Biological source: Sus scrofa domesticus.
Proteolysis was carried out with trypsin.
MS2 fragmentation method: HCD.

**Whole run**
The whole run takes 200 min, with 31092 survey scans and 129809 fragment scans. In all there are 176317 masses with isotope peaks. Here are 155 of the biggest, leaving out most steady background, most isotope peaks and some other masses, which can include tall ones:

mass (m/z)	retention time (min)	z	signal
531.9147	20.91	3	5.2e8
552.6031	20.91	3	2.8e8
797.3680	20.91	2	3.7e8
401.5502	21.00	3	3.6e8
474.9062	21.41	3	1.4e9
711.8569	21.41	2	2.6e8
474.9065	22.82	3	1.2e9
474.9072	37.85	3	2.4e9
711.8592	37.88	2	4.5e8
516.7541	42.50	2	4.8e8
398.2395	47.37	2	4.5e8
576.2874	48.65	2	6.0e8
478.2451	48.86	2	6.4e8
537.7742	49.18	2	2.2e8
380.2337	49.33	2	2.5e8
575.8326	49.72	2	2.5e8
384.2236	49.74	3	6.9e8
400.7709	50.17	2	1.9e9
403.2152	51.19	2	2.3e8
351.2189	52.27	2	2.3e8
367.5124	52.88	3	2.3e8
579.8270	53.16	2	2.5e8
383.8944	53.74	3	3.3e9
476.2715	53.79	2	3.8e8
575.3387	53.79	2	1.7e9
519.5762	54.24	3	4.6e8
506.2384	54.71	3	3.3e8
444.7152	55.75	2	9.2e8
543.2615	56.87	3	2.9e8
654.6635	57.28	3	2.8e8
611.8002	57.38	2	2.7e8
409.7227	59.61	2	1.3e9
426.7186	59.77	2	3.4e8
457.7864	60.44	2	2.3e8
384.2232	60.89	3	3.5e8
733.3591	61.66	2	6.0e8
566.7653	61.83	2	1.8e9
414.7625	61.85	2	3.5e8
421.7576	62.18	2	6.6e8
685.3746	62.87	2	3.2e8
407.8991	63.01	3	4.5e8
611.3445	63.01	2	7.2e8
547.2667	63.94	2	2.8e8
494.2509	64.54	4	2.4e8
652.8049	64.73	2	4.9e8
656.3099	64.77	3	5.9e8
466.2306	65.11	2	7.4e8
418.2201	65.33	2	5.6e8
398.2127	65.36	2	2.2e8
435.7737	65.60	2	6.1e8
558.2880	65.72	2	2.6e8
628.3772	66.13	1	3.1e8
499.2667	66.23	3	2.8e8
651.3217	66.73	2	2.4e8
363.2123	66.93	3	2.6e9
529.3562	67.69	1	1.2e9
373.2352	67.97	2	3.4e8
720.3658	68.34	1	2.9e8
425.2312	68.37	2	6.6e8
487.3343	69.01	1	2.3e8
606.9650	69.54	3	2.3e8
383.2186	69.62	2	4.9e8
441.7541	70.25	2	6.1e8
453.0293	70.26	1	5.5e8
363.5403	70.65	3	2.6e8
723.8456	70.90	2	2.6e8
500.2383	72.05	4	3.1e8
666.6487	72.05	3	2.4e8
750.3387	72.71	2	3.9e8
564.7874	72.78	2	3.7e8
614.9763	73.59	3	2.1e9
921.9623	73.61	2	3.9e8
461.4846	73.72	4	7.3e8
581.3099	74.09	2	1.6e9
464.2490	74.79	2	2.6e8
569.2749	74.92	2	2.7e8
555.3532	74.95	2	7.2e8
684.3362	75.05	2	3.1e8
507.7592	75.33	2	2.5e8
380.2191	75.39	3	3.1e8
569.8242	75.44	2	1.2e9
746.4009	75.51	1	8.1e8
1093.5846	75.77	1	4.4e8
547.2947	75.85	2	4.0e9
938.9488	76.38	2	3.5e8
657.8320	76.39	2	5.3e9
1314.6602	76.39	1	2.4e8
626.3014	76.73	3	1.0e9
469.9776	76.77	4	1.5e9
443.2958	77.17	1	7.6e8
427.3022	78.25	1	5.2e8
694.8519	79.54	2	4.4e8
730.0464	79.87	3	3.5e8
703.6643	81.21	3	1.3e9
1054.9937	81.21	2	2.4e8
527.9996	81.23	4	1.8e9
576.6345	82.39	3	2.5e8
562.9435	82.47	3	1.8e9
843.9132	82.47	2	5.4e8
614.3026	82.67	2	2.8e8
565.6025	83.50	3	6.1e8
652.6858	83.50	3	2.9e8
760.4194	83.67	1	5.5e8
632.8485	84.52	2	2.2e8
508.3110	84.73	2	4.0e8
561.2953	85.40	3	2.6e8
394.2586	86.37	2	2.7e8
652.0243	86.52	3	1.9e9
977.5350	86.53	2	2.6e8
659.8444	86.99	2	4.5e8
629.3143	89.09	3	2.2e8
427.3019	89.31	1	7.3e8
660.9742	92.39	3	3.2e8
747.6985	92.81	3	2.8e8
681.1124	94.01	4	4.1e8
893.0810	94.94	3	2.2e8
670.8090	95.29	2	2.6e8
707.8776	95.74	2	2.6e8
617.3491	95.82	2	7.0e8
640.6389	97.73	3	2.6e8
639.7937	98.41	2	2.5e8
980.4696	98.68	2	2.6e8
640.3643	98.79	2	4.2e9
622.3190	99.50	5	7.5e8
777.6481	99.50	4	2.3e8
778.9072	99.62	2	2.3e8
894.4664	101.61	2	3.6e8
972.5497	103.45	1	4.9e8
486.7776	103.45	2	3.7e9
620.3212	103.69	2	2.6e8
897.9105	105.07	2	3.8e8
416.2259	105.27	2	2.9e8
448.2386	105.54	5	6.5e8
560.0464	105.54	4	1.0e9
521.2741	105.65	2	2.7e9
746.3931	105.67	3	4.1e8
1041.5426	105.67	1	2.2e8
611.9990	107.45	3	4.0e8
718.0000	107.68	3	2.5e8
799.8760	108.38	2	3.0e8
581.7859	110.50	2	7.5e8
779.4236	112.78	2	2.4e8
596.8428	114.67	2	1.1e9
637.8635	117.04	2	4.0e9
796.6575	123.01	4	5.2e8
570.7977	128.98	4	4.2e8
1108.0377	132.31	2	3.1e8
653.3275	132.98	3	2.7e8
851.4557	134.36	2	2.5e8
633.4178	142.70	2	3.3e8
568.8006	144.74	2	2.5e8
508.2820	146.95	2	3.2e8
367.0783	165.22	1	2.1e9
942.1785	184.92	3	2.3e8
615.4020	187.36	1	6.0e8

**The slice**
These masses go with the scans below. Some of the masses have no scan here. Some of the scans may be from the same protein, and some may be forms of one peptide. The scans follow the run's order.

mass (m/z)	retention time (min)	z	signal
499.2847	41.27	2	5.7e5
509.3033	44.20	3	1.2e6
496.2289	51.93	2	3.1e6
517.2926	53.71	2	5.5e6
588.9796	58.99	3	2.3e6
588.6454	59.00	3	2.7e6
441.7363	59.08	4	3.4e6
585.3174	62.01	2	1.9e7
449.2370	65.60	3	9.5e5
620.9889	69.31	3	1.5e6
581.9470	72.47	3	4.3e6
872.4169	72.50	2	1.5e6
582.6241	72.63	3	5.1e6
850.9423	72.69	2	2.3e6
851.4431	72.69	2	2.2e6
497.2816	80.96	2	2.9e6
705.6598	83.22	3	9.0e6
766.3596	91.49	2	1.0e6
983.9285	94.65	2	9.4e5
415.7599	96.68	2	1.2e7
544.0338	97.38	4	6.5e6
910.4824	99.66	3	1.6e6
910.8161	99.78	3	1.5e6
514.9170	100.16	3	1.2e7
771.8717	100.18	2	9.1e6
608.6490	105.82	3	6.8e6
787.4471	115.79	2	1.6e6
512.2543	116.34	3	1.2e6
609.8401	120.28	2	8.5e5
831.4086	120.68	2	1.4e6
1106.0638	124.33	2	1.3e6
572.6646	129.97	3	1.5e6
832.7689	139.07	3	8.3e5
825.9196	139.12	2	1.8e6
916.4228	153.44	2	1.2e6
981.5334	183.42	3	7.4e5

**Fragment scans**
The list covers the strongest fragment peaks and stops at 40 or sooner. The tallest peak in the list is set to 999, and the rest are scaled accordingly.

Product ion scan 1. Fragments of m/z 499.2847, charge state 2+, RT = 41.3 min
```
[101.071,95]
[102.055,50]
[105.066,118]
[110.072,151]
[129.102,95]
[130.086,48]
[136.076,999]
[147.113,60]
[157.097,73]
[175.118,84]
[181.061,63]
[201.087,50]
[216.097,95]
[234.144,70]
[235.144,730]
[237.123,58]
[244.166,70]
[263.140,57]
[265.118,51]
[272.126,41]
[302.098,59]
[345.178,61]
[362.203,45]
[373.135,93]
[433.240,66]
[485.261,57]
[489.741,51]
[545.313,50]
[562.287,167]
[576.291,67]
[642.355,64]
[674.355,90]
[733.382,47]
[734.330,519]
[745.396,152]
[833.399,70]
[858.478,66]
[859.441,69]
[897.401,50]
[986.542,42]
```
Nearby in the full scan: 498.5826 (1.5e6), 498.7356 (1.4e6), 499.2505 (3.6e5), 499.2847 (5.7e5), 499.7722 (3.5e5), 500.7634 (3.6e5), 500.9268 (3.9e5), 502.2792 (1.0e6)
Fragment assignments:
  147.113 y1 +K
  244.166 y2 +P
  129.102 y1-H2O
  130.086 y1-NH3
  157.097 a2
  101.071 Imm-Q
Call: SPTAAVVQPK
P(correct): 60%
Alternative assignments: other, 40%
Source protein: Solute carrier family 25 member 12 (SLC25A12, A0A8D1PGY1), if the peptide is right

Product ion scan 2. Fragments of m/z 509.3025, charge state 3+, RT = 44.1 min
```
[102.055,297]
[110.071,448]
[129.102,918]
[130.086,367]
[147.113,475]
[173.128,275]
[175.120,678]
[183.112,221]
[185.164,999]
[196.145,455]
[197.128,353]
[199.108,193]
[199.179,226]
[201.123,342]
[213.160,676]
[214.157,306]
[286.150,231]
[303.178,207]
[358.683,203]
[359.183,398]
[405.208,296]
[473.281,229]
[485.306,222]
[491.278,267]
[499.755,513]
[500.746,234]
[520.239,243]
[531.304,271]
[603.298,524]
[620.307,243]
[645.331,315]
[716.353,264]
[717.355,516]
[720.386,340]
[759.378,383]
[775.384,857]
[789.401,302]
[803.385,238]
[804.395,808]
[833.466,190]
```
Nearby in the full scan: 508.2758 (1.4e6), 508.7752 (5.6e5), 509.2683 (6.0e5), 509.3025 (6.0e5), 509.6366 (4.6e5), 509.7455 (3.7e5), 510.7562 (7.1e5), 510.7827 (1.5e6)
Fragment assignments:
  147.113 y1 +K
  491.278 y5
  720.386 y7 +TQ
  833.466 y8 +I
  129.102 y1-H2O
  130.086 y1-NH3
  473.281 y5-H2O
  102.055 Imm-E
Call: KPEKPLITQSLGSK
P(correct): 90%
Alternative assignments: n/a
Source protein: SH3 domain-containing kinase-binding protein 1 (CD2AP, A0A8X9AEN0)
Probable co-eluting peptide: VLSPVDSGNK (2+, m/z 508.28): b2 213.160, y4 405.208, y5 520.239, y7 716.353, y8 803.385

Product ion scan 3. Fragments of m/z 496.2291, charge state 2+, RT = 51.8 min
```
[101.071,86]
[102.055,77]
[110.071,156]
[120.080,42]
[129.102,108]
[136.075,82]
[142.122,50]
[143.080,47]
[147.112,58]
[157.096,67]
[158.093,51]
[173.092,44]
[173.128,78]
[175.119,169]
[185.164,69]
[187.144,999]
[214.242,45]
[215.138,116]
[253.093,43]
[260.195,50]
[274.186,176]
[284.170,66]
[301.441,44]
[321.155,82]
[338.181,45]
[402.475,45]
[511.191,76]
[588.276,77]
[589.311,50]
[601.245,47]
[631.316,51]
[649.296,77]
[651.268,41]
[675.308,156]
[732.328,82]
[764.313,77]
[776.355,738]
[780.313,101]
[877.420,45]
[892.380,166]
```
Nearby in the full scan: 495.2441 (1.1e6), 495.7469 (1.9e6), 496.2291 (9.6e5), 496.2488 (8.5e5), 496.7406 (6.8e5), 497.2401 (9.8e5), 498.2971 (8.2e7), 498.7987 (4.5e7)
Fragment assignments:
  175.119 y1 +R
  274.186 y2 +V
  649.296 y5 +MED
  892.380 y8 +GAD
  157.096 b2 +VG
  158.093 y1-NH3
  129.102 a2
  102.055 Imm-E
Call: VGADMEDVR
P(correct): 99%
Alternative assignments: n/a
Source protein: Apolipoprotein E (A0A8D0NI87)

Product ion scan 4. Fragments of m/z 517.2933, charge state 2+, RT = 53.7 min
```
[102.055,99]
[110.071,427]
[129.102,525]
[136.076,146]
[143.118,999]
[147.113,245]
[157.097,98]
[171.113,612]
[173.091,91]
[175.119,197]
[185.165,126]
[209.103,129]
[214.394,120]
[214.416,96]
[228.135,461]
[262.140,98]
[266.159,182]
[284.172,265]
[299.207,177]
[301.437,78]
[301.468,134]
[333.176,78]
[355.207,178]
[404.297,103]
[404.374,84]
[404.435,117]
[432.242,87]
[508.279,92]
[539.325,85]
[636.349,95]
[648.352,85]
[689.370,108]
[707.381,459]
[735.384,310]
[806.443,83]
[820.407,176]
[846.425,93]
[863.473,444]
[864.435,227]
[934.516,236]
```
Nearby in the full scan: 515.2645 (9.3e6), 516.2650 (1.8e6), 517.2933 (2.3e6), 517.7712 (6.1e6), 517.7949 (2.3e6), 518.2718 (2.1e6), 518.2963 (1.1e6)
Fragment assignments:
  175.119 y1 +R
  707.381 y6
  806.443 y7 +V
  157.097 b1 +[+43.0058]-L
  228.135 b2 +A
  689.370 b6
  129.102 a1
  299.207 a3
  508.279 prec-H2O 2+
  136.076 Imm-Y
Call: [+43.0058]-LAVYQAGLR
P(correct): 85%
Alternative assignments: other, 15%
Source protein: Apolipoprotein E (A0A8D0NI87)

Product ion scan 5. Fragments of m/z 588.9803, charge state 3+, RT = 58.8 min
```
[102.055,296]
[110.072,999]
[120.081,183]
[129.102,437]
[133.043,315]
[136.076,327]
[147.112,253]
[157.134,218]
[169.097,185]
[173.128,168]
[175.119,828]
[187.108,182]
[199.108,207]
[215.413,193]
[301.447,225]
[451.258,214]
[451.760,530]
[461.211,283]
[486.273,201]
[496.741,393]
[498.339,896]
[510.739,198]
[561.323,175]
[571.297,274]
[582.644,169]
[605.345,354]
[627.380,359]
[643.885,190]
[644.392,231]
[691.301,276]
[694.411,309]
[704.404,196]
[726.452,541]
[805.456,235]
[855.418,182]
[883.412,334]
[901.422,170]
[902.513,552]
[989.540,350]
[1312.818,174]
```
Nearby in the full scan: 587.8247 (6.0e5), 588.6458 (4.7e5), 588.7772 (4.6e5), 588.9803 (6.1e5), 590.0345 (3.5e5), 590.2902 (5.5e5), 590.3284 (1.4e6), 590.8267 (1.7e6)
Fragment assignments:
  175.119 y1 +R
  498.339 y4 +PLL
  627.380 y5 +E
  726.452 y6 +V
  643.885 y11 2+
  694.411 y12 2+ +T
  901.422 b8
  883.412 b8-H2O
  510.739 b9-H2O 2+
  102.055 a1
  582.644 prec-H2O 3+
  169.097 int. PA
  110.072 Imm-H
  133.043 Imm-C(cam)
  644.392 y11 2+ iso1
Call: ESC[+57.0215]TVRPAHVEPLLR with an M+1 precursor
P(correct): 99%
Alternative assignments: n/a
Source protein: Nicotinate phosphoribosyltransferase (NAPRT, A0A8D1GQD1)

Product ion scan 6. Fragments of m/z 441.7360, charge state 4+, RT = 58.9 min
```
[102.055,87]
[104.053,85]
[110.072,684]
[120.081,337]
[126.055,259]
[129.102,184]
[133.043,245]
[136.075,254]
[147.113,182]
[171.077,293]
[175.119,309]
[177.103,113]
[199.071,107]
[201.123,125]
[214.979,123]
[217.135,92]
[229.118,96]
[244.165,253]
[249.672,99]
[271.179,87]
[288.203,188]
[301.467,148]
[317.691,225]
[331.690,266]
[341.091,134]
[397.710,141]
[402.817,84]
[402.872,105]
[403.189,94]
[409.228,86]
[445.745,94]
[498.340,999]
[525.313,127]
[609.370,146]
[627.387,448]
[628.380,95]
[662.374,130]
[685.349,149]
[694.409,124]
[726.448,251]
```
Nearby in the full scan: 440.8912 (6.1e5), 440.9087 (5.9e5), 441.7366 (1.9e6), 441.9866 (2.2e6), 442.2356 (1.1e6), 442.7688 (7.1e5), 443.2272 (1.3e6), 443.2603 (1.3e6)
Fragment assignments:
  175.119 y1 +R
  288.203 y2 +L
  498.340 y4 +PL
  249.672 y4 2+
  627.387 y5 +E
  726.448 y6 +V
  694.409 y12 2+
  271.179 y2-NH3
  609.370 y5-H2O
  199.071 b2-H2O
  102.055 a1
  201.123 int. TV
  229.118 int. VE
  110.072 Imm-H
  133.043 Imm-C(cam)
Call: ESC[+57.0215]TVRPAHVEPLLR
P(correct): 90%
Alternative assignments: n/a
Source protein: Nicotinate phosphoribosyltransferase (NAPRT, A0A8D1GQD1)

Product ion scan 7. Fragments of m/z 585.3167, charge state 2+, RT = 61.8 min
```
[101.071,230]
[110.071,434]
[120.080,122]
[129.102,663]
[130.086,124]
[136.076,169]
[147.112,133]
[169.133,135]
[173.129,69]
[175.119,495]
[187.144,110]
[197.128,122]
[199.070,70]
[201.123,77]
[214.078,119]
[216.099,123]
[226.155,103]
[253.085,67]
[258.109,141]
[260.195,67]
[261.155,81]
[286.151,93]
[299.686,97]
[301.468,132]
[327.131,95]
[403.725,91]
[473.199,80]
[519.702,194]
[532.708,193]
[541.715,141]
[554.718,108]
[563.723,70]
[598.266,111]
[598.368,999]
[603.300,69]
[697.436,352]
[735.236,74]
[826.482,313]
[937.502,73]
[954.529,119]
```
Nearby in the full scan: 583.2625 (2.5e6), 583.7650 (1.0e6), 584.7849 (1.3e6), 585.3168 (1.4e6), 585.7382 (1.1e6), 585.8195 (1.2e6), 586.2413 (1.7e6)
Fragment assignments:
  175.119 y1 +R
  598.368 y5
  299.686 y5 2+
  697.436 y6 +V
  826.482 y7 +E
  954.529 y8 +Q
  216.099 b2 +TN
  473.199 b4 +QE
  937.502 y8-NH3
  199.070 b2-NH3
  327.131 b3-NH3
  101.071 Imm-Q
Call: TNQEVPVNIR
P(correct): 99%
Alternative assignments: n/a
Source protein: Cytosolic non-specific dipeptidase (CNDP2, F1SNL7)

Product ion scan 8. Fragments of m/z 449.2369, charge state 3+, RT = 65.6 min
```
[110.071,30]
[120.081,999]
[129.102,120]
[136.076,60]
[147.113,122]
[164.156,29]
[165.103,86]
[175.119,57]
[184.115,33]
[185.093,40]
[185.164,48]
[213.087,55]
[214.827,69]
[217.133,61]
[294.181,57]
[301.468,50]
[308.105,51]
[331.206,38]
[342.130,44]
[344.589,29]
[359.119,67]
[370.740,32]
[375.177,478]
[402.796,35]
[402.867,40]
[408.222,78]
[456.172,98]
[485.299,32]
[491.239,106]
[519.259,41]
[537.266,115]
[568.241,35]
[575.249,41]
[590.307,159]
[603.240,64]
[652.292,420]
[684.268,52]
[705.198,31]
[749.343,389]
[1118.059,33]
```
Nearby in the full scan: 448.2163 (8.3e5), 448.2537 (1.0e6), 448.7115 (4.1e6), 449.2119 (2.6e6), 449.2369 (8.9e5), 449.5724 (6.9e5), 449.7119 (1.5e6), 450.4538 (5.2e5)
Fragment assignments: none made
Call: unknown

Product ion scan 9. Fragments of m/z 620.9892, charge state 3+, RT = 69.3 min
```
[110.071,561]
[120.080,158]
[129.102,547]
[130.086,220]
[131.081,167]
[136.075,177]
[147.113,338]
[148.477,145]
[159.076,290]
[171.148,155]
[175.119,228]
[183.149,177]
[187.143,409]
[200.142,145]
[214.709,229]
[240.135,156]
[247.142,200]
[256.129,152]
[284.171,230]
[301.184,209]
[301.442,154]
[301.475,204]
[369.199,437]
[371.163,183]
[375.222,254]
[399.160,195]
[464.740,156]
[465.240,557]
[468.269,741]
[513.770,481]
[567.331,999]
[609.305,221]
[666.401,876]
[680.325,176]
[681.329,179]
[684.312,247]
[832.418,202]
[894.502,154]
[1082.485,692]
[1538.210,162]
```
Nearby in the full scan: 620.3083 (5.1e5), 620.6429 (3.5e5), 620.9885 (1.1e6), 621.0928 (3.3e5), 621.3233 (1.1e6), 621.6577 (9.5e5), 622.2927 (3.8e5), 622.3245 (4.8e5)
Fragment assignments:
  175.119 y1 +R
  369.199 y3 +HG
  468.269 y4 +V
  567.331 y5 +V
  284.171 y5 2+
  666.401 y6 +V
  894.502 y8 +DI
  399.160 b4
  609.305 b6 +PL
  680.325 b7 +A
  1082.485 b11
  371.163 a4
  131.081 int. AS-CO
  159.076 int. AS
  110.071 Imm-H
Call: SSSHPLASAEDIVVVHGR
P(correct): 99%
Alternative assignments: n/a
Source protein: Acetyl-CoA acyltransferase 1 (ACAA1, A0A8D1Y621)

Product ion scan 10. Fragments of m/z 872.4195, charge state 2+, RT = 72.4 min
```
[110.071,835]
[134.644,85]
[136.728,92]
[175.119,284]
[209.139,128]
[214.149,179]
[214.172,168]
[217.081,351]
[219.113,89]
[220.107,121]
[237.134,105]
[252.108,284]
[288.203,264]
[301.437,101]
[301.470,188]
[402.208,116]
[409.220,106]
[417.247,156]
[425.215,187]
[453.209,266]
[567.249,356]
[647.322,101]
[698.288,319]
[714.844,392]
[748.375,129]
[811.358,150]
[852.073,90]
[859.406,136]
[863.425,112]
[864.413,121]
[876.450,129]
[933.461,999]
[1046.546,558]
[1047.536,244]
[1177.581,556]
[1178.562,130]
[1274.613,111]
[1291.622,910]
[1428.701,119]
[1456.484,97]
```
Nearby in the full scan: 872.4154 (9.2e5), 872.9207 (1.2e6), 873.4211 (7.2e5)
Fragment assignments:
  175.119 y1 +R
  288.203 y2 +L
  417.247 y3 +E
  748.375 y6 +TTE
  876.450 y7 +Q
  933.461 y8 +G
  1046.546 y9 +L
  1177.581 y10 +M
  1291.622 y11 +N
  1428.701 y12 +H
  714.844 y12 2+
  217.081 b2 +SE
  453.209 b4 +VH
  567.249 b5 +N
  698.288 b6 +M
  859.406 y7-NH3
  1274.613 y11-NH3
  425.215 a4
  863.425 prec-H2O 2+
  209.139 int. VH-CO
  237.134 int. VH
  252.108 int. HN
  110.071 Imm-H
Call: SEVHNMLGQTTEELR
P(correct): 99%
Alternative assignments: n/a
Source protein: Apolipoprotein E (A0A8D0NI87)

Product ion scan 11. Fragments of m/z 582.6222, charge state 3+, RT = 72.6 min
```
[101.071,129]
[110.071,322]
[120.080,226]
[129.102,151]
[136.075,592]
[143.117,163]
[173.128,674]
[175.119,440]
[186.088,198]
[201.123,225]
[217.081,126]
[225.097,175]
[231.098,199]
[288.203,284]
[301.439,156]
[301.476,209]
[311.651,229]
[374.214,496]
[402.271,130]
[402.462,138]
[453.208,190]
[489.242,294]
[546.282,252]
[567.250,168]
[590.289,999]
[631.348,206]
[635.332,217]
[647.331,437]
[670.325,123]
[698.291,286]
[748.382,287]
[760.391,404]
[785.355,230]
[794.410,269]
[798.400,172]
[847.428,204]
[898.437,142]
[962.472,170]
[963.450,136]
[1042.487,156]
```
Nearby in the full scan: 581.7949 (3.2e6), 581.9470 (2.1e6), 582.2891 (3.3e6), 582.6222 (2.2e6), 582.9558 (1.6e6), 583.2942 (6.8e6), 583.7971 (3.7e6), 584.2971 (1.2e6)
Fragment assignments:
  175.119 y1 +R
  288.203 y2 +L
  546.282 y4 +EE
  647.331 y5 +T
  748.382 y6 +T
  217.081 b2 +SE
  453.208 b4 +VH
  567.250 b5 +N
  698.291 b6 +M
  785.355 b14 2+
  101.071 Imm-Q
  110.071 Imm-H
Call: SEVHNMLGQTTEELR with an M+2 precursor
P(correct): 90%
Alternative assignments: n/a
Source protein: Apolipoprotein E (A0A8D0NI87)
Probable co-eluting peptide: VFSHQADLSGITDQAR (3+, m/z 582.29): y3 374.214, y4 489.242, y5 590.289, b6 670.325, y7 760.391, y8 847.428, b8 898.437, b10 1042.487

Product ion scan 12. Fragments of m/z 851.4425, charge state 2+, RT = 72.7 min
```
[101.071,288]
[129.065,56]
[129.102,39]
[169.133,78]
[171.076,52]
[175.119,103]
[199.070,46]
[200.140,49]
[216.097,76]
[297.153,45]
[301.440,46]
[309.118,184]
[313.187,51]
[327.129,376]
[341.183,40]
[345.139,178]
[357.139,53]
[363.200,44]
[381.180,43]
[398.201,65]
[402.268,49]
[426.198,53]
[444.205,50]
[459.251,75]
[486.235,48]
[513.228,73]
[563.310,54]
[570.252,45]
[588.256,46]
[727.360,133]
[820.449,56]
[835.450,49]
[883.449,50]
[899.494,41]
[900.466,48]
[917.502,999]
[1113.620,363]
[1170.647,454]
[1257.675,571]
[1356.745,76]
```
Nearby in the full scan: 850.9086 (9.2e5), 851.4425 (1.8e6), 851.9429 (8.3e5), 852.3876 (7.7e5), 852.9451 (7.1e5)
Fragment assignments:
  175.119 y1 +R
  363.200 y3 +TS
  563.310 y5 +TV
  820.449 y8 +GTV
  917.502 y9 +P
  459.251 y9 2+
  1113.620 y11 +PV
  1170.647 y12 +G
  1257.675 y13 +S
  1356.745 y14 +V
  345.139 b3 +ESQ
  444.205 b4 +V
  588.256 b6 +SG
  899.494 y9-H2O
  900.466 y9-NH3
  199.070 b2-H2O
  327.129 b3-H2O
  426.198 b4-H2O
  513.228 b5-H2O
  570.252 b6-H2O
  216.097 int. SQ
  101.071 Imm-Q
Call: ESQVSGPVPGTVTVTSR with an M+1 precursor
P(correct): 99%
Alternative assignments: n/a
Source protein: Apolipoprotein E (A0A8D0NI87)

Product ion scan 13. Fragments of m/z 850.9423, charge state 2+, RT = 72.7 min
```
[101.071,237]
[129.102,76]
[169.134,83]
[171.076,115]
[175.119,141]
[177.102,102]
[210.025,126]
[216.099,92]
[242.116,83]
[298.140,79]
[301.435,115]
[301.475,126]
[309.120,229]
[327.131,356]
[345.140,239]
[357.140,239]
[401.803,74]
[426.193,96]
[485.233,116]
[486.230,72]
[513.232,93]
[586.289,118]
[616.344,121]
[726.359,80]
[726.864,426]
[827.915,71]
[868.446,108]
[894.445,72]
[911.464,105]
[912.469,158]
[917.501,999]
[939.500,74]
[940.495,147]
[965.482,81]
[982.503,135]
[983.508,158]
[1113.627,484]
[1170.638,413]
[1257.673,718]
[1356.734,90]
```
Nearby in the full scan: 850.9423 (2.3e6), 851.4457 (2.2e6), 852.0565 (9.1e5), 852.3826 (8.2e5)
Fragment assignments:
  175.119 y1 +R
  917.501 y9
  1113.627 y11 +PV
  1170.638 y12 +G
  1257.673 y13 +S
  1356.734 y14 +V
  345.140 b3 +ESQ
  327.131 b3-H2O
  426.193 b4-H2O
  513.232 b5-H2O
  101.071 Imm-Q
Call: ESQVSGPVPGTVTVTSR
P(correct): 90%
Alternative assignments: n/a
Source protein: Apolipoprotein E (A0A8D0NI87)

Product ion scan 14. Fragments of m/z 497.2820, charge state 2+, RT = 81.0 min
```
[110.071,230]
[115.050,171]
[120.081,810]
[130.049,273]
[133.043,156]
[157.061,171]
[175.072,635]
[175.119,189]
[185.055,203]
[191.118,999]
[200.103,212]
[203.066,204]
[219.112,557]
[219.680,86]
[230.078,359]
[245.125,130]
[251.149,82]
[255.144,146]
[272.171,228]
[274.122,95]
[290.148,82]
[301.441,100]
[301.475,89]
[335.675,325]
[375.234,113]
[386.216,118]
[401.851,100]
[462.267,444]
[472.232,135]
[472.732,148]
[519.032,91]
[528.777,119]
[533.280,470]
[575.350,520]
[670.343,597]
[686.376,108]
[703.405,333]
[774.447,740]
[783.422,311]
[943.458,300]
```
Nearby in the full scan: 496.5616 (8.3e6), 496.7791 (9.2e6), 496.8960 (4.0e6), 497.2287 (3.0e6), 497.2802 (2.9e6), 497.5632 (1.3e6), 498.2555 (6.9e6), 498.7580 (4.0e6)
Fragment assignments:
  175.119 y1 +R
  375.234 y3 +LS
  462.267 y4 +S
  575.350 y5 +L
  703.405 y6 +Q
  774.447 y7 +A
  219.112 b2 +AF
  290.148 b3 +A
  245.125 y2-NH3
  686.376 y6-NH3
  191.118 a2
  200.103 int. AQ
  120.081 Imm-F
Call: AFAQLSLSR with an M+1 precursor
P(correct): 99%
Alternative assignments: n/a
Source protein: Nicotinate phosphoribosyltransferase (NAPRT, A0A8D1GQD1)

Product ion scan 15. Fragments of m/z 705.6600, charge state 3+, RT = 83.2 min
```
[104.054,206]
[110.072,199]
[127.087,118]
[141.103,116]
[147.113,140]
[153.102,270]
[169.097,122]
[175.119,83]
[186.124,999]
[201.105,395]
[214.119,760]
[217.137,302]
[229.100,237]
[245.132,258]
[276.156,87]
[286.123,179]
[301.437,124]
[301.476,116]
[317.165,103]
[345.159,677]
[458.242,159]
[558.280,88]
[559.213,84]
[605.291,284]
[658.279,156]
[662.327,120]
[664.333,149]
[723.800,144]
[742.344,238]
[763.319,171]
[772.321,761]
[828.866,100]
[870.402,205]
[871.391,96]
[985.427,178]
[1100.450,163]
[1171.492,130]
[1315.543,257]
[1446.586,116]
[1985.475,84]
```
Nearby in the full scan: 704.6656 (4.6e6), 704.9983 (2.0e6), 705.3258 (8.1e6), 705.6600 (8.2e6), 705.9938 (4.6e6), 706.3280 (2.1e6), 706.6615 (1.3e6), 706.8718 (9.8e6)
Fragment assignments:
  147.113 y1 +K
  276.156 y2 +E
  605.291 y5 +SQN
  742.344 y6 +H
  870.402 y8 +GA
  985.427 y9 +D
  1100.450 y10 +D
  1171.492 y11 +A
  1315.543 y13 +GS
  658.279 y13 2+
  1446.586 y14 +M
  723.800 y14 2+
  772.321 y15 2+ +P
  828.866 y16 2+ +L
  214.119 b2 +NV
  345.159 b3 +M
  458.242 b4 +L
  763.319 y15-H2O 2+
  186.124 a2
  317.165 a3
  201.105 int. PM-CO
  217.137 int. ML-CO
  229.100 int. PM
  245.132 int. ML
  286.123 int. PMG
  559.213 int. PMGSAD
  104.054 Imm-M
  110.072 Imm-H
Call: NVMLLPMGSADDGAHSQNEK with an M+1 precursor
P(correct): 99%
Alternative assignments: n/a
Source protein: Cytosolic non-specific dipeptidase (CNDP2, F1SNL7)

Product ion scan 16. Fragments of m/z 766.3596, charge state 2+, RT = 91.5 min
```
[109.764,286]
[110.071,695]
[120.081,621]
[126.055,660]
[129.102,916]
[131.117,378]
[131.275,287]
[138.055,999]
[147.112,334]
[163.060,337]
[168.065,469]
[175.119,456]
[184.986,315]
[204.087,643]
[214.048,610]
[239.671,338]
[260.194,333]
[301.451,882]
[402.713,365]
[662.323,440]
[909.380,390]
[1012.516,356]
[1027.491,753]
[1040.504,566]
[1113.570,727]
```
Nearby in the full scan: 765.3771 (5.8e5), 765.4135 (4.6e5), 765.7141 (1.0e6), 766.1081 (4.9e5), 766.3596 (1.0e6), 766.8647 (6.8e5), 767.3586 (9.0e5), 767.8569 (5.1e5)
Fragment assignments: none made
Call: no confident match

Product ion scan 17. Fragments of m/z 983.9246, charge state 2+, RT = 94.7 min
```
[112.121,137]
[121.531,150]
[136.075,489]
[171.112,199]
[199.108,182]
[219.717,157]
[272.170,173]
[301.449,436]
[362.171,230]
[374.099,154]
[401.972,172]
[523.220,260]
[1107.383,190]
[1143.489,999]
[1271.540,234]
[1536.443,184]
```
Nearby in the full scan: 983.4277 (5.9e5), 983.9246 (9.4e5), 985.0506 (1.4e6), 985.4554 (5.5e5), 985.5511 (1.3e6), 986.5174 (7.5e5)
Fragment assignments:
  272.170 y2 +PR
  1143.489 y9
  1271.540 y11 +GA
  199.108 b2 +TP
  362.171 b3 +Y
  171.112 a2
  523.220 int. PYFD
  136.075 Imm-Y
Call: TPYFDAGAPC[+57.0215]PEQEMPR with an M+1 precursor
P(correct): 90%
Alternative assignments: n/a
Source protein: Apolipoprotein E (A0A8D0NI87)

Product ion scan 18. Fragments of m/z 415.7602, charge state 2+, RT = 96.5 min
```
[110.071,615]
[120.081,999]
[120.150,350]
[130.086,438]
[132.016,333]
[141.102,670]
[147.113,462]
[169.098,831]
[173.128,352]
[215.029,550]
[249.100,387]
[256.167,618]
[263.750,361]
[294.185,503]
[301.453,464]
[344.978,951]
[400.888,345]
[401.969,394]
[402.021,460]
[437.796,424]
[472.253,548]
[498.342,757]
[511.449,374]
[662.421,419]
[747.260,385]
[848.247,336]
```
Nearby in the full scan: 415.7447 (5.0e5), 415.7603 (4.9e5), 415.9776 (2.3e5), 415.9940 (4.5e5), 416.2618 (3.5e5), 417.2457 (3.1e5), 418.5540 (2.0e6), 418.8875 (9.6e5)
Fragment assignments:
  147.113 y1 +K
  294.185 y2 +F
  662.421 y6
  169.098 b2 +PA
  130.086 y1-NH3
  141.102 a2
  256.167 int. ALA
  120.081 Imm-F
Call: PALAALFK
P(correct): 90%
Alternative assignments: n/a
Source protein: Cytosolic non-specific dipeptidase (CNDP2, F1SNL7)

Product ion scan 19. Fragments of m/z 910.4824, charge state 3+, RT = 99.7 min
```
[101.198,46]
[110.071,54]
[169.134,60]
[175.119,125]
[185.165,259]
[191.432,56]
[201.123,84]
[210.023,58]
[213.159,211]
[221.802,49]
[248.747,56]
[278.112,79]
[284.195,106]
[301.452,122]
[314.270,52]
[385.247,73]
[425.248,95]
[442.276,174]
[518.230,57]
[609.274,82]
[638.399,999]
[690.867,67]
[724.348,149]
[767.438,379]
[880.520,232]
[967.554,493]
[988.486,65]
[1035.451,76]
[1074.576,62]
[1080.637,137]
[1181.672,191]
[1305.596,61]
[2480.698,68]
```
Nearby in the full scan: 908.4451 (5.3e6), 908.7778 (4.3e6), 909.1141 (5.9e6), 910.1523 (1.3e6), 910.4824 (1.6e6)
Fragment assignments:
  175.119 y1 +R
  442.276 y4 +PVA
  638.399 y6 +PV
  767.438 y7 +E
  880.520 y8 +L
  967.554 y9 +S
  1080.637 y10 +L
  213.159 b2 +VI
  284.195 b3 +A
  724.348 b13 2+
  425.248 y4-NH3
  185.165 a2
  201.123 int. VT
  110.071 Imm-H
Call: VIAEPQNHAETQEVTLSLEPVPVAR with an M+2 precursor
P(correct): 90%
Alternative assignments: n/a
Source protein: Apolipoprotein E (A0A8D0NI87)

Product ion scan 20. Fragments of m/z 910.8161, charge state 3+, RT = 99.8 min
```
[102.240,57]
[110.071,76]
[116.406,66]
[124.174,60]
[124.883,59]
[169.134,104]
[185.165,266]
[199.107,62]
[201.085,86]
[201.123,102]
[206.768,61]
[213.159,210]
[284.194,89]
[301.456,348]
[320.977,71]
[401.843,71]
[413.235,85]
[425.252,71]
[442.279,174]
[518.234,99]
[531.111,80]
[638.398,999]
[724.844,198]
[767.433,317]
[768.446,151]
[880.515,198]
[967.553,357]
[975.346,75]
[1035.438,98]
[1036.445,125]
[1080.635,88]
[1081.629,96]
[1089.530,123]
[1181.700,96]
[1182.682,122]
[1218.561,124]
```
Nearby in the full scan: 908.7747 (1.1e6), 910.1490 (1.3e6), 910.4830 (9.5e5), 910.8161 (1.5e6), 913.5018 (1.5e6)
Fragment assignments:
  442.279 y4
  638.398 y6 +PV
  767.433 y7 +E
  880.515 y8 +L
  967.553 y9 +S
  1080.635 y10 +L
  1181.700 y11 +T
  213.159 b2 +VI
  284.194 b3 +A
  413.235 b4 +E
  1089.530 b10
  425.252 y4-NH3
  185.165 a2
  201.085 int. AE
  201.123 int. VT
  110.071 Imm-H
  1081.629 y10 iso1
Call: VIAEPQNHAETQEVTLSLEPVPVAR with an M+3 precursor
P(correct): 85%
Alternative assignments: other, 15%
Source protein: Apolipoprotein E (A0A8D0NI87)

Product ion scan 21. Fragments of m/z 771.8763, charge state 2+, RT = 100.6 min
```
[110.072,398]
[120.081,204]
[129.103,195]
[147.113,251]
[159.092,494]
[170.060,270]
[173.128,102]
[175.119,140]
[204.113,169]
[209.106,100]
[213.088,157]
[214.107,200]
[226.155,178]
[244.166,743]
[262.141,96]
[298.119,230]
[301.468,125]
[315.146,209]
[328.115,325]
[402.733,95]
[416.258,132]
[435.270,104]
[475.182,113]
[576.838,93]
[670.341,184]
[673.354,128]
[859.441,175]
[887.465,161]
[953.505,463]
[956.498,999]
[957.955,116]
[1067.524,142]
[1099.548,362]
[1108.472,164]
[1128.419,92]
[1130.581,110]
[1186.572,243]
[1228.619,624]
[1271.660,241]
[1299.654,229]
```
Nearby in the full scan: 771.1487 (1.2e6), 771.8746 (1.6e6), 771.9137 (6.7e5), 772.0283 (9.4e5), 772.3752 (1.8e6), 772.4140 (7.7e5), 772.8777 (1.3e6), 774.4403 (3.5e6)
Fragment assignments:
  175.119 y1 +R
  416.258 y4 +ALG
  673.354 y6 +EQ
  859.441 y7 +W
  956.498 y8 +P
  1228.619 y11 +GSQ
  315.146 b2 +WQ
  1067.524 y9-NH3
  298.119 b2-NH3
  159.092 Imm-W
Call: WQGSQPWEQALGR
P(correct): 99%
Alternative assignments: n/a
Source protein: Apolipoprotein E (A0A8D0NI87)

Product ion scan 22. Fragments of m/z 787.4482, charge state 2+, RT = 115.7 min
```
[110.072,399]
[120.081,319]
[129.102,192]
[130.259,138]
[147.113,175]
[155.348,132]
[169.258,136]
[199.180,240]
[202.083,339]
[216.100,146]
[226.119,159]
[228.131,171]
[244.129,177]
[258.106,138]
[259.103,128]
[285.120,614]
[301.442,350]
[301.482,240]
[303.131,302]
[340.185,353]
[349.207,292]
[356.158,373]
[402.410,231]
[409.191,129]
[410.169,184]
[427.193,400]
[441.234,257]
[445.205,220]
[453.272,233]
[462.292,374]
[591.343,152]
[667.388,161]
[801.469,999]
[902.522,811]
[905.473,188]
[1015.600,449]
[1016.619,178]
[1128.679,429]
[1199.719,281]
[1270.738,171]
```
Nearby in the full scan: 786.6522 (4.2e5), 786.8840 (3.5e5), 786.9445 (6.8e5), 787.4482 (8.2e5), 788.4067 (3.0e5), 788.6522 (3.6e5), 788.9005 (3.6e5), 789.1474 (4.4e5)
Fragment assignments:
  147.113 y1 +K
  349.207 y3 +TT
  462.292 y4 +I
  591.343 y5 +E
  801.469 y7 +PL
  902.522 y8 +T
  1015.600 y9 +L
  1128.679 y10 +L
  1199.719 y11 +A
  1270.738 y12 +A
  202.083 b2 +SN
  303.131 b3 +T
  445.205 b5 +AA
  129.102 y1-H2O
  285.120 b3-H2O
  356.158 b4-H2O
  427.193 b5-H2O
  216.100 int. NT
  226.119 int. TAA-H2O
  244.129 int. TAA
  340.185 int. PLE
  441.234 int. TPLE
  453.272 int. PLEI
Call: SNTAALLTPLEITTK with an M+1 precursor
P(correct): 99%
Alternative assignments: n/a
Source protein: SH3 domain-containing kinase-binding protein 1 (CD2AP, A0A8X9AEN0)

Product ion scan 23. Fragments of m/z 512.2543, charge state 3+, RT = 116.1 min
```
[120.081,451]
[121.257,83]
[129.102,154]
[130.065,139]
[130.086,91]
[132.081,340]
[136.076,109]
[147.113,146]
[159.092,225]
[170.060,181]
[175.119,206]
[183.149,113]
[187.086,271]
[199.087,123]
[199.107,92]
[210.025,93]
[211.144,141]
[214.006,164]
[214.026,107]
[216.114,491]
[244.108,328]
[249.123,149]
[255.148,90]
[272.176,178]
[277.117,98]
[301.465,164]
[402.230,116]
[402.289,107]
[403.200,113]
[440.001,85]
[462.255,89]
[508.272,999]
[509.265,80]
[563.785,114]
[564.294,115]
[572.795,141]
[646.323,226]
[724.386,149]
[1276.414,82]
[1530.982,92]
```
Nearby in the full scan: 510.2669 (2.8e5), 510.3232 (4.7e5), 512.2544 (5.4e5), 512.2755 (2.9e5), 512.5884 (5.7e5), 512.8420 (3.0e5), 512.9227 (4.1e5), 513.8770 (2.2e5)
Fragment assignments:
  175.119 y1 +R
  462.255 y3 +MR
  403.200 y6 2+ +VED
  508.272 y8 2+ +PL
  572.795 y9 2+ +E
  646.323 y10 2+ +F
  244.108 b2 +GW
  563.785 y9-H2O 2+
  216.114 a2
  183.149 int. PL-CO
  211.144 int. PL
  249.123 int. FE-CO
  277.117 int. FE
  120.081 Imm-F
  159.092 Imm-W
Call: GWFEPLVEDMRR
P(correct): 99%
Alternative assignments: n/a
Source protein: Apolipoprotein E (A0A8D0NI87)

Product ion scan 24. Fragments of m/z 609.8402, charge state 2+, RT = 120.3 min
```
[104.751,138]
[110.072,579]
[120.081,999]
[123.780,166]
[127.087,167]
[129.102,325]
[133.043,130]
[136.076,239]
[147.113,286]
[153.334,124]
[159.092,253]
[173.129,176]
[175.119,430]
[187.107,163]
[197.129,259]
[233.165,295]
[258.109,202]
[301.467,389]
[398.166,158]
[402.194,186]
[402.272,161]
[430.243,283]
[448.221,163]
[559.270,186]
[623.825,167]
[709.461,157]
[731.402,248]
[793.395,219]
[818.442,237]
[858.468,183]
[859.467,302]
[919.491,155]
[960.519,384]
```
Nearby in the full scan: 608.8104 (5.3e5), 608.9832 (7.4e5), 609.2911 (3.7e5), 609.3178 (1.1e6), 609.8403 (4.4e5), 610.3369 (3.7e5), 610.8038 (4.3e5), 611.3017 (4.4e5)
Fragment assignments:
  147.113 y1 +K
  448.221 y3 +WD
  818.442 y7
  919.491 y8 +T
  187.107 b2 +VS
  129.102 y1-H2O
  159.092 Imm-W
Call: VSLTLGSIWDK
P(correct): 85%
Alternative assignments: other, 15%
Source protein: Neutral alpha-glucosidase AB (GANAB, A0A8D1LGU5)

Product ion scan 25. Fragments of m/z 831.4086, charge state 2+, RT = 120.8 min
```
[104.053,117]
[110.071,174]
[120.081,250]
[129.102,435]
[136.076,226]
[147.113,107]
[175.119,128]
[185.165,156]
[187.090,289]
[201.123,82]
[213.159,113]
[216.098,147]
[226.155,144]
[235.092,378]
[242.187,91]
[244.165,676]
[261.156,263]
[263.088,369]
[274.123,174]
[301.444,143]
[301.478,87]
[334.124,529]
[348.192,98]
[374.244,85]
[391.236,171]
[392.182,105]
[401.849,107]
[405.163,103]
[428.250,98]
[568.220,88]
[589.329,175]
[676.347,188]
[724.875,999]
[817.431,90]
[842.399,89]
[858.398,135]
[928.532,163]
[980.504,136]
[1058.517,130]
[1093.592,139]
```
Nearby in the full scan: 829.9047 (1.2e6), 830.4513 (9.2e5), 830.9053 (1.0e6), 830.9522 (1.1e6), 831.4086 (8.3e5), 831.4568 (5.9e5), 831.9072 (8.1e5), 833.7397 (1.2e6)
Fragment assignments:
  261.156 y2 +KN
  374.244 y3 +L
  589.329 y5 +SQ
  817.431 y7 +EV
  980.504 y8 +Y
  1093.592 y9 +L
  263.088 b2 +MM
  334.124 b3 +A
  405.163 b4 +A
  568.220 b5 +Y
  235.092 a2
  274.123 int. MAA
  348.192 int. AYL
  392.182 int. YEV
  428.250 int. VSQL
  104.053 Imm-M
  136.076 Imm-Y
Call: MMAAYLYEVSQLKN with an M+1 precursor
P(correct): 99%
Alternative assignments: n/a
Source protein: Cytosolic non-specific dipeptidase (CNDP2, F1SNL7)

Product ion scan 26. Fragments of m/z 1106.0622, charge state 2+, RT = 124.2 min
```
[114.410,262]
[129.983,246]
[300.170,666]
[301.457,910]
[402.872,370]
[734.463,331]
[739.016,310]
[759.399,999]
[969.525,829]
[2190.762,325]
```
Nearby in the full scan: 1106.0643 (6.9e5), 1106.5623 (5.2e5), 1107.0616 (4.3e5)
Fragment assignments:
  759.399 y7
  969.525 y9 +PL
  300.170 b2 +LW
Call: LWVQQGQLC[+57.0215]EPLPSLAESR
P(correct): 60%
Alternative assignments: other, 40%
Source protein: Nicotinate phosphoribosyltransferase (NAPRT, A0A8D1GQD1), if the peptide is right

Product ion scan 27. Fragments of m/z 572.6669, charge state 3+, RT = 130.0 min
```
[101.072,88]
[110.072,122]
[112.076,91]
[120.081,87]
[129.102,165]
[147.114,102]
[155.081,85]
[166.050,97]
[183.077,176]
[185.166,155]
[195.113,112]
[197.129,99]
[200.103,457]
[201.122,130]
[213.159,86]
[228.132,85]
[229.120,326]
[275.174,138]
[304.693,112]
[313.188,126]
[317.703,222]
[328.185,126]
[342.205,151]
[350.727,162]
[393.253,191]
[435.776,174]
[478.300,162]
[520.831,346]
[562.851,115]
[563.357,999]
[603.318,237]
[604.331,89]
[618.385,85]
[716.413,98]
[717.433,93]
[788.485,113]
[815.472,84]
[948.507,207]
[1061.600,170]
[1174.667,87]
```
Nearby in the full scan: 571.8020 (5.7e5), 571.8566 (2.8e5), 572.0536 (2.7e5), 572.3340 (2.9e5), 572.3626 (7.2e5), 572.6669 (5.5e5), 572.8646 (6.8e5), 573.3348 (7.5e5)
Fragment assignments:
  147.114 y1 +K
  618.385 y5
  788.485 y7 +AV
  948.507 y8 +C[+57.0215]
  1061.600 y9 +L
  1174.667 y10 +L
  200.103 b2 +AQ
  313.188 b3 +I
  129.102 y1-H2O
  183.077 b2-NH3
  101.072 Imm-Q
Call: AQIVELLC[+57.0215]AVETLKK with an M+1 precursor
P(correct): 99%
Alternative assignments: n/a
Source protein: SH3 domain-containing kinase-binding protein 1 (CD2AP, A0A8X9AEN0)

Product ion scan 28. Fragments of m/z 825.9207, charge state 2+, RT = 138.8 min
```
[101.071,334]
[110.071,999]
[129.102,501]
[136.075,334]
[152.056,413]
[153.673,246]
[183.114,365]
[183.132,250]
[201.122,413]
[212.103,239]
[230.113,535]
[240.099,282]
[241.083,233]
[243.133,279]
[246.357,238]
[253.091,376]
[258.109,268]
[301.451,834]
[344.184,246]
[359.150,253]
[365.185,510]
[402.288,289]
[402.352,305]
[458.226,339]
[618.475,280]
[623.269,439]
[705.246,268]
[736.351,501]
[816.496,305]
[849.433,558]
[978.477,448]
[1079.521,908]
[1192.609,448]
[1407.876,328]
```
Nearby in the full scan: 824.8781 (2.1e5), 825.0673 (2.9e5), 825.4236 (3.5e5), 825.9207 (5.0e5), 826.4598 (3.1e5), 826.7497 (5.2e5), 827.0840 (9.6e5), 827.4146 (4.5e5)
Fragment assignments:
  365.185 y3 +SMK
  623.269 y5 +EE
  736.351 y6 +I
  849.433 y7 +L
  978.477 y8 +E
  1079.521 y9 +T
  1192.609 y10 +L
  201.122 b2 +VT
  458.226 b4 +QE
  129.102 y1-H2O
  183.114 b2-H2O
  101.071 Imm-Q
Call: VTQELTELIEESMK with an M+1 precursor
P(correct): 99%
Alternative assignments: n/a
Source protein: Apolipoprotein E (A0A8D0NI87)

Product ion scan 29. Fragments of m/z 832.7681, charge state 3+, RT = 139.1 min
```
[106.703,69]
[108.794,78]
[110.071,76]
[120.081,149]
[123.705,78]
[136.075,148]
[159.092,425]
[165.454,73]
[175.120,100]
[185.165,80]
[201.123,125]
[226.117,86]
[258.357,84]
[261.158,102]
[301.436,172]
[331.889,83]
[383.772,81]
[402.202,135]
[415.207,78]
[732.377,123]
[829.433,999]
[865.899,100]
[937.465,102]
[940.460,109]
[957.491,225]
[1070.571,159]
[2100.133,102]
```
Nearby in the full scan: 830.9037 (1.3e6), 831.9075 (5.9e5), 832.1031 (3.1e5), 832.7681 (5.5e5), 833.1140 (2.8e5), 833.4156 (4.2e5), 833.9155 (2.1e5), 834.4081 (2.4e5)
Fragment assignments:
  175.120 y1 +R
  732.377 y8
  829.433 y9 +P
  957.491 y10 +Q
  1070.571 y11 +L
  201.123 b2 +LS
  940.460 y10-NH3
  226.117 int. QP
Call: LSPAQLGDIC[+57.0215]VGNVLQPGAGAVMAR with an M+2 precursor
P(correct): 85%
Alternative assignments: other, 15%
Source protein: Acetyl-CoA acyltransferase 1 (ACAA1, A0A8D1Y621)

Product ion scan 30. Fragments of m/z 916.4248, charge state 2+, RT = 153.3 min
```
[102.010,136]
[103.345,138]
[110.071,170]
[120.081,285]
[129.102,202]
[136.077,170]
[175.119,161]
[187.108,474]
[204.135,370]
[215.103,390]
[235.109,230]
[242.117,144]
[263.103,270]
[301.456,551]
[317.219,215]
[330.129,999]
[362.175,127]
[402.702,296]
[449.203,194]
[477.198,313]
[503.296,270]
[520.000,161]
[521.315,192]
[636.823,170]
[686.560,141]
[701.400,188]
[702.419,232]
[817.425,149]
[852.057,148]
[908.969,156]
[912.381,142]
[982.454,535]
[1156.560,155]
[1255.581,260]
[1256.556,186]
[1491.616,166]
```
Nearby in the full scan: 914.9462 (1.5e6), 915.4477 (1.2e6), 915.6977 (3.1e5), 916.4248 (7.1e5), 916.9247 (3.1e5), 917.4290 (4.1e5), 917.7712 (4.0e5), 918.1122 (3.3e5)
Fragment assignments:
  204.135 y2 +GK
  317.219 y3 +L
  503.296 y4 +W
  982.454 y8
  1255.581 y10 +C[+57.0215]I
  215.103 b2 +DV
  330.129 b3 +D
  477.198 b4 +F
  129.102 y1-H2O
  187.108 a2
  449.203 a4
  235.109 int. DF-CO
  263.103 int. DF
  120.081 Imm-F
  136.077 Imm-Y
Call: DVDFVC[+57.0215]ISDNYWLGK with an M+1 precursor
P(correct): 99%
Alternative assignments: n/a
Source protein: Cytosolic non-specific dipeptidase (CNDP2, F1SNL7)

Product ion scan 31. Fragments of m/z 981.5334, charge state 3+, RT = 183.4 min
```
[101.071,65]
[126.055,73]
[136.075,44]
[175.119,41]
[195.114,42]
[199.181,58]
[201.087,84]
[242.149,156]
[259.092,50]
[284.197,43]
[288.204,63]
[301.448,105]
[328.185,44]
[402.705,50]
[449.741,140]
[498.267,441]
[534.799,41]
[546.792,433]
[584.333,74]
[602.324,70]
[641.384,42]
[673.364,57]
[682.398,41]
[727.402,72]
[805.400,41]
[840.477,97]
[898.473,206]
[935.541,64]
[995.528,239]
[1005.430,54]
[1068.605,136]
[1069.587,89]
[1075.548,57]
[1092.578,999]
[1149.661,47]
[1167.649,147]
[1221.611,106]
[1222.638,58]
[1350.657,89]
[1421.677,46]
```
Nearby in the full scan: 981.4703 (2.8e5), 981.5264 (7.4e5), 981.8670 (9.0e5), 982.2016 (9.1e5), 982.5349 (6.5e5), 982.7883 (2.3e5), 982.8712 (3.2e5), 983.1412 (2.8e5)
Fragment assignments:
  175.119 y1 +R
  288.204 y2 +L
  602.324 y5 +GQE
  673.364 y6 +A
  898.473 y8 +PQ
  449.741 y8 2+
  995.528 y9 +P
  498.267 y9 2+
  1092.578 y10 +P
  546.792 y10 2+
  1221.611 y11 +E
  1350.657 y12 +E
  1421.677 y13 +A
  284.197 b3 +LLG
  727.402 b8
  840.477 b9 +L
  1068.605 b11 +LD
  1167.649 b12 +V
  328.185 y6-H2O 2+
  1075.548 y10-NH3
  935.541 b10-H2O
  1149.661 b12-H2O
  199.181 a2
  195.114 int. PP
  201.087 int. AE
  242.149 int. LQ
  259.092 int. EE
  101.071 Imm-Q
Call: LLGADGSLLLDVLQLAEEPPPQAGQELR
P(correct): 99%
Alternative assignments: n/a
Source protein: Nicotinate phosphoribosyltransferase (NAPRT, A0A8D1GQD1)

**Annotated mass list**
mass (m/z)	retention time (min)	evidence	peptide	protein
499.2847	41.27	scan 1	SPTAAVVQPK (uncertain)	SLC25A12, if the peptide is right
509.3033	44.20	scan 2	KPEKPLITQSLGSK	CD2AP
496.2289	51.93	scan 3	VGADMEDVR	Apolipoprotein E (A0A8D0NI87)
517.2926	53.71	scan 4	[+43.0058]-LAVYQAGLR	Apolipoprotein E (A0A8D0NI87)
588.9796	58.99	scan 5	ESC[+57.0215]TVRPAHVEPLLR with an M+1 precursor	NAPRT
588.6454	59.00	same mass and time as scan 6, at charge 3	ESC[+57.0215]TVRPAHVEPLLR	NAPRT
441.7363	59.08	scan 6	ESC[+57.0215]TVRPAHVEPLLR	NAPRT
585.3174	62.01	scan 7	TNQEVPVNIR	CNDP2
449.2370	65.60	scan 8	unknown	-
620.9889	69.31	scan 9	SSSHPLASAEDIVVVHGR	ACAA1
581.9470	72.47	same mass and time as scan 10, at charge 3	SEVHNMLGQTTEELR	Apolipoprotein E (A0A8D0NI87)
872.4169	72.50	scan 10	SEVHNMLGQTTEELR	Apolipoprotein E (A0A8D0NI87)
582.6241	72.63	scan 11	SEVHNMLGQTTEELR with an M+2 precursor	Apolipoprotein E (A0A8D0NI87)
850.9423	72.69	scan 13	ESQVSGPVPGTVTVTSR	Apolipoprotein E (A0A8D0NI87)
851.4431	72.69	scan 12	ESQVSGPVPGTVTVTSR with an M+1 precursor	Apolipoprotein E (A0A8D0NI87)
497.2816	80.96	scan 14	AFAQLSLSR with an M+1 precursor	NAPRT
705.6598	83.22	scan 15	NVMLLPMGSADDGAHSQNEK with an M+1 precursor	CNDP2
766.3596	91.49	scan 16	unknown	-
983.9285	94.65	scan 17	TPYFDAGAPC[+57.0215]PEQEMPR with an M+1 precursor	Apolipoprotein E (A0A8D0NI87)
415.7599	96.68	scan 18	PALAALFK	CNDP2
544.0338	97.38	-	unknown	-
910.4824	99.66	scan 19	VIAEPQNHAETQEVTLSLEPVPVAR with an M+2 precursor	Apolipoprotein E (A0A8D0NI87)
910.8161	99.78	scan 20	VIAEPQNHAETQEVTLSLEPVPVAR with an M+3 precursor	Apolipoprotein E (A0A8D0NI87)
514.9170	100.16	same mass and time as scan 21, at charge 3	WQGSQPWEQALGR	Apolipoprotein E (A0A8D0NI87)
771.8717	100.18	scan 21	WQGSQPWEQALGR	Apolipoprotein E (A0A8D0NI87)
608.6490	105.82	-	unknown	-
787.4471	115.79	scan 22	SNTAALLTPLEITTK with an M+1 precursor	CD2AP
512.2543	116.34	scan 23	GWFEPLVEDMRR	Apolipoprotein E (A0A8D0NI87)
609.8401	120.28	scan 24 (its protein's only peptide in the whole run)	VSLTLGSIWDK	GANAB (rests on one peptide)
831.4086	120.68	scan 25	MMAAYLYEVSQLKN with an M+1 precursor	CNDP2
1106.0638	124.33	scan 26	LWVQQGQLC[+57.0215]EPLPSLAESR (uncertain)	NAPRT, if the peptide is right
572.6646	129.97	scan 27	AQIVELLC[+57.0215]AVETLKK with an M+1 precursor	CD2AP
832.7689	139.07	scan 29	LSPAQLGDIC[+57.0215]VGNVLQPGAGAVMAR with an M+2 precursor	ACAA1
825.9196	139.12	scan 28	VTQELTELIEESMK with an M+1 precursor	Apolipoprotein E (A0A8D0NI87)
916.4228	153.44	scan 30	DVDFVC[+57.0215]ISDNYWLGK with an M+1 precursor	CNDP2
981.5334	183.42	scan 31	LLGADGSLLLDVLQLAEEPPPQAGQELR	NAPRT

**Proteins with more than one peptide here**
- Scans 2, 22 and 27: 3 peptides of SH3 domain-containing kinase-binding protein 1 (CD2AP, A0A8X9AEN0). These scans cover residues 249-262, 567-581 and 597-611 of its 649 residues.
- Scans 3, 4, 10, 11, 12, 13, 17, 19, 20, 21, 23 and 28: 9 peptides of Apolipoprotein E (A0A8D0NI87). These scans cover residues 200-224, 248-264, 479-495, 587-599, 623-636, 671-679, 687-701, 726-734 and 830-841 of its 867 residues.
- Scans 5, 6, 14 and 31: 3 peptides of Nicotinate phosphoribosyltransferase (NAPRT, A0A8D1GQD1). These scans cover residues 629-656, 664-678 and 698-706 of its 741 residues. Scan 26 may belong here too.
- Scans 7, 15, 18, 25 and 30: 5 peptides of Cytosolic non-specific dipeptidase (CNDP2, F1SNL7). These scans cover residues 2-9, 150-159, 187-201, 431-450 and 462-475 of its 475 residues.
- Scans 9 and 29: 2 peptides of Acetyl-CoA acyltransferase 1 (ACAA1, A0A8D1Y621). These scans cover residues 29-46 and 80-104 of its 432 residues.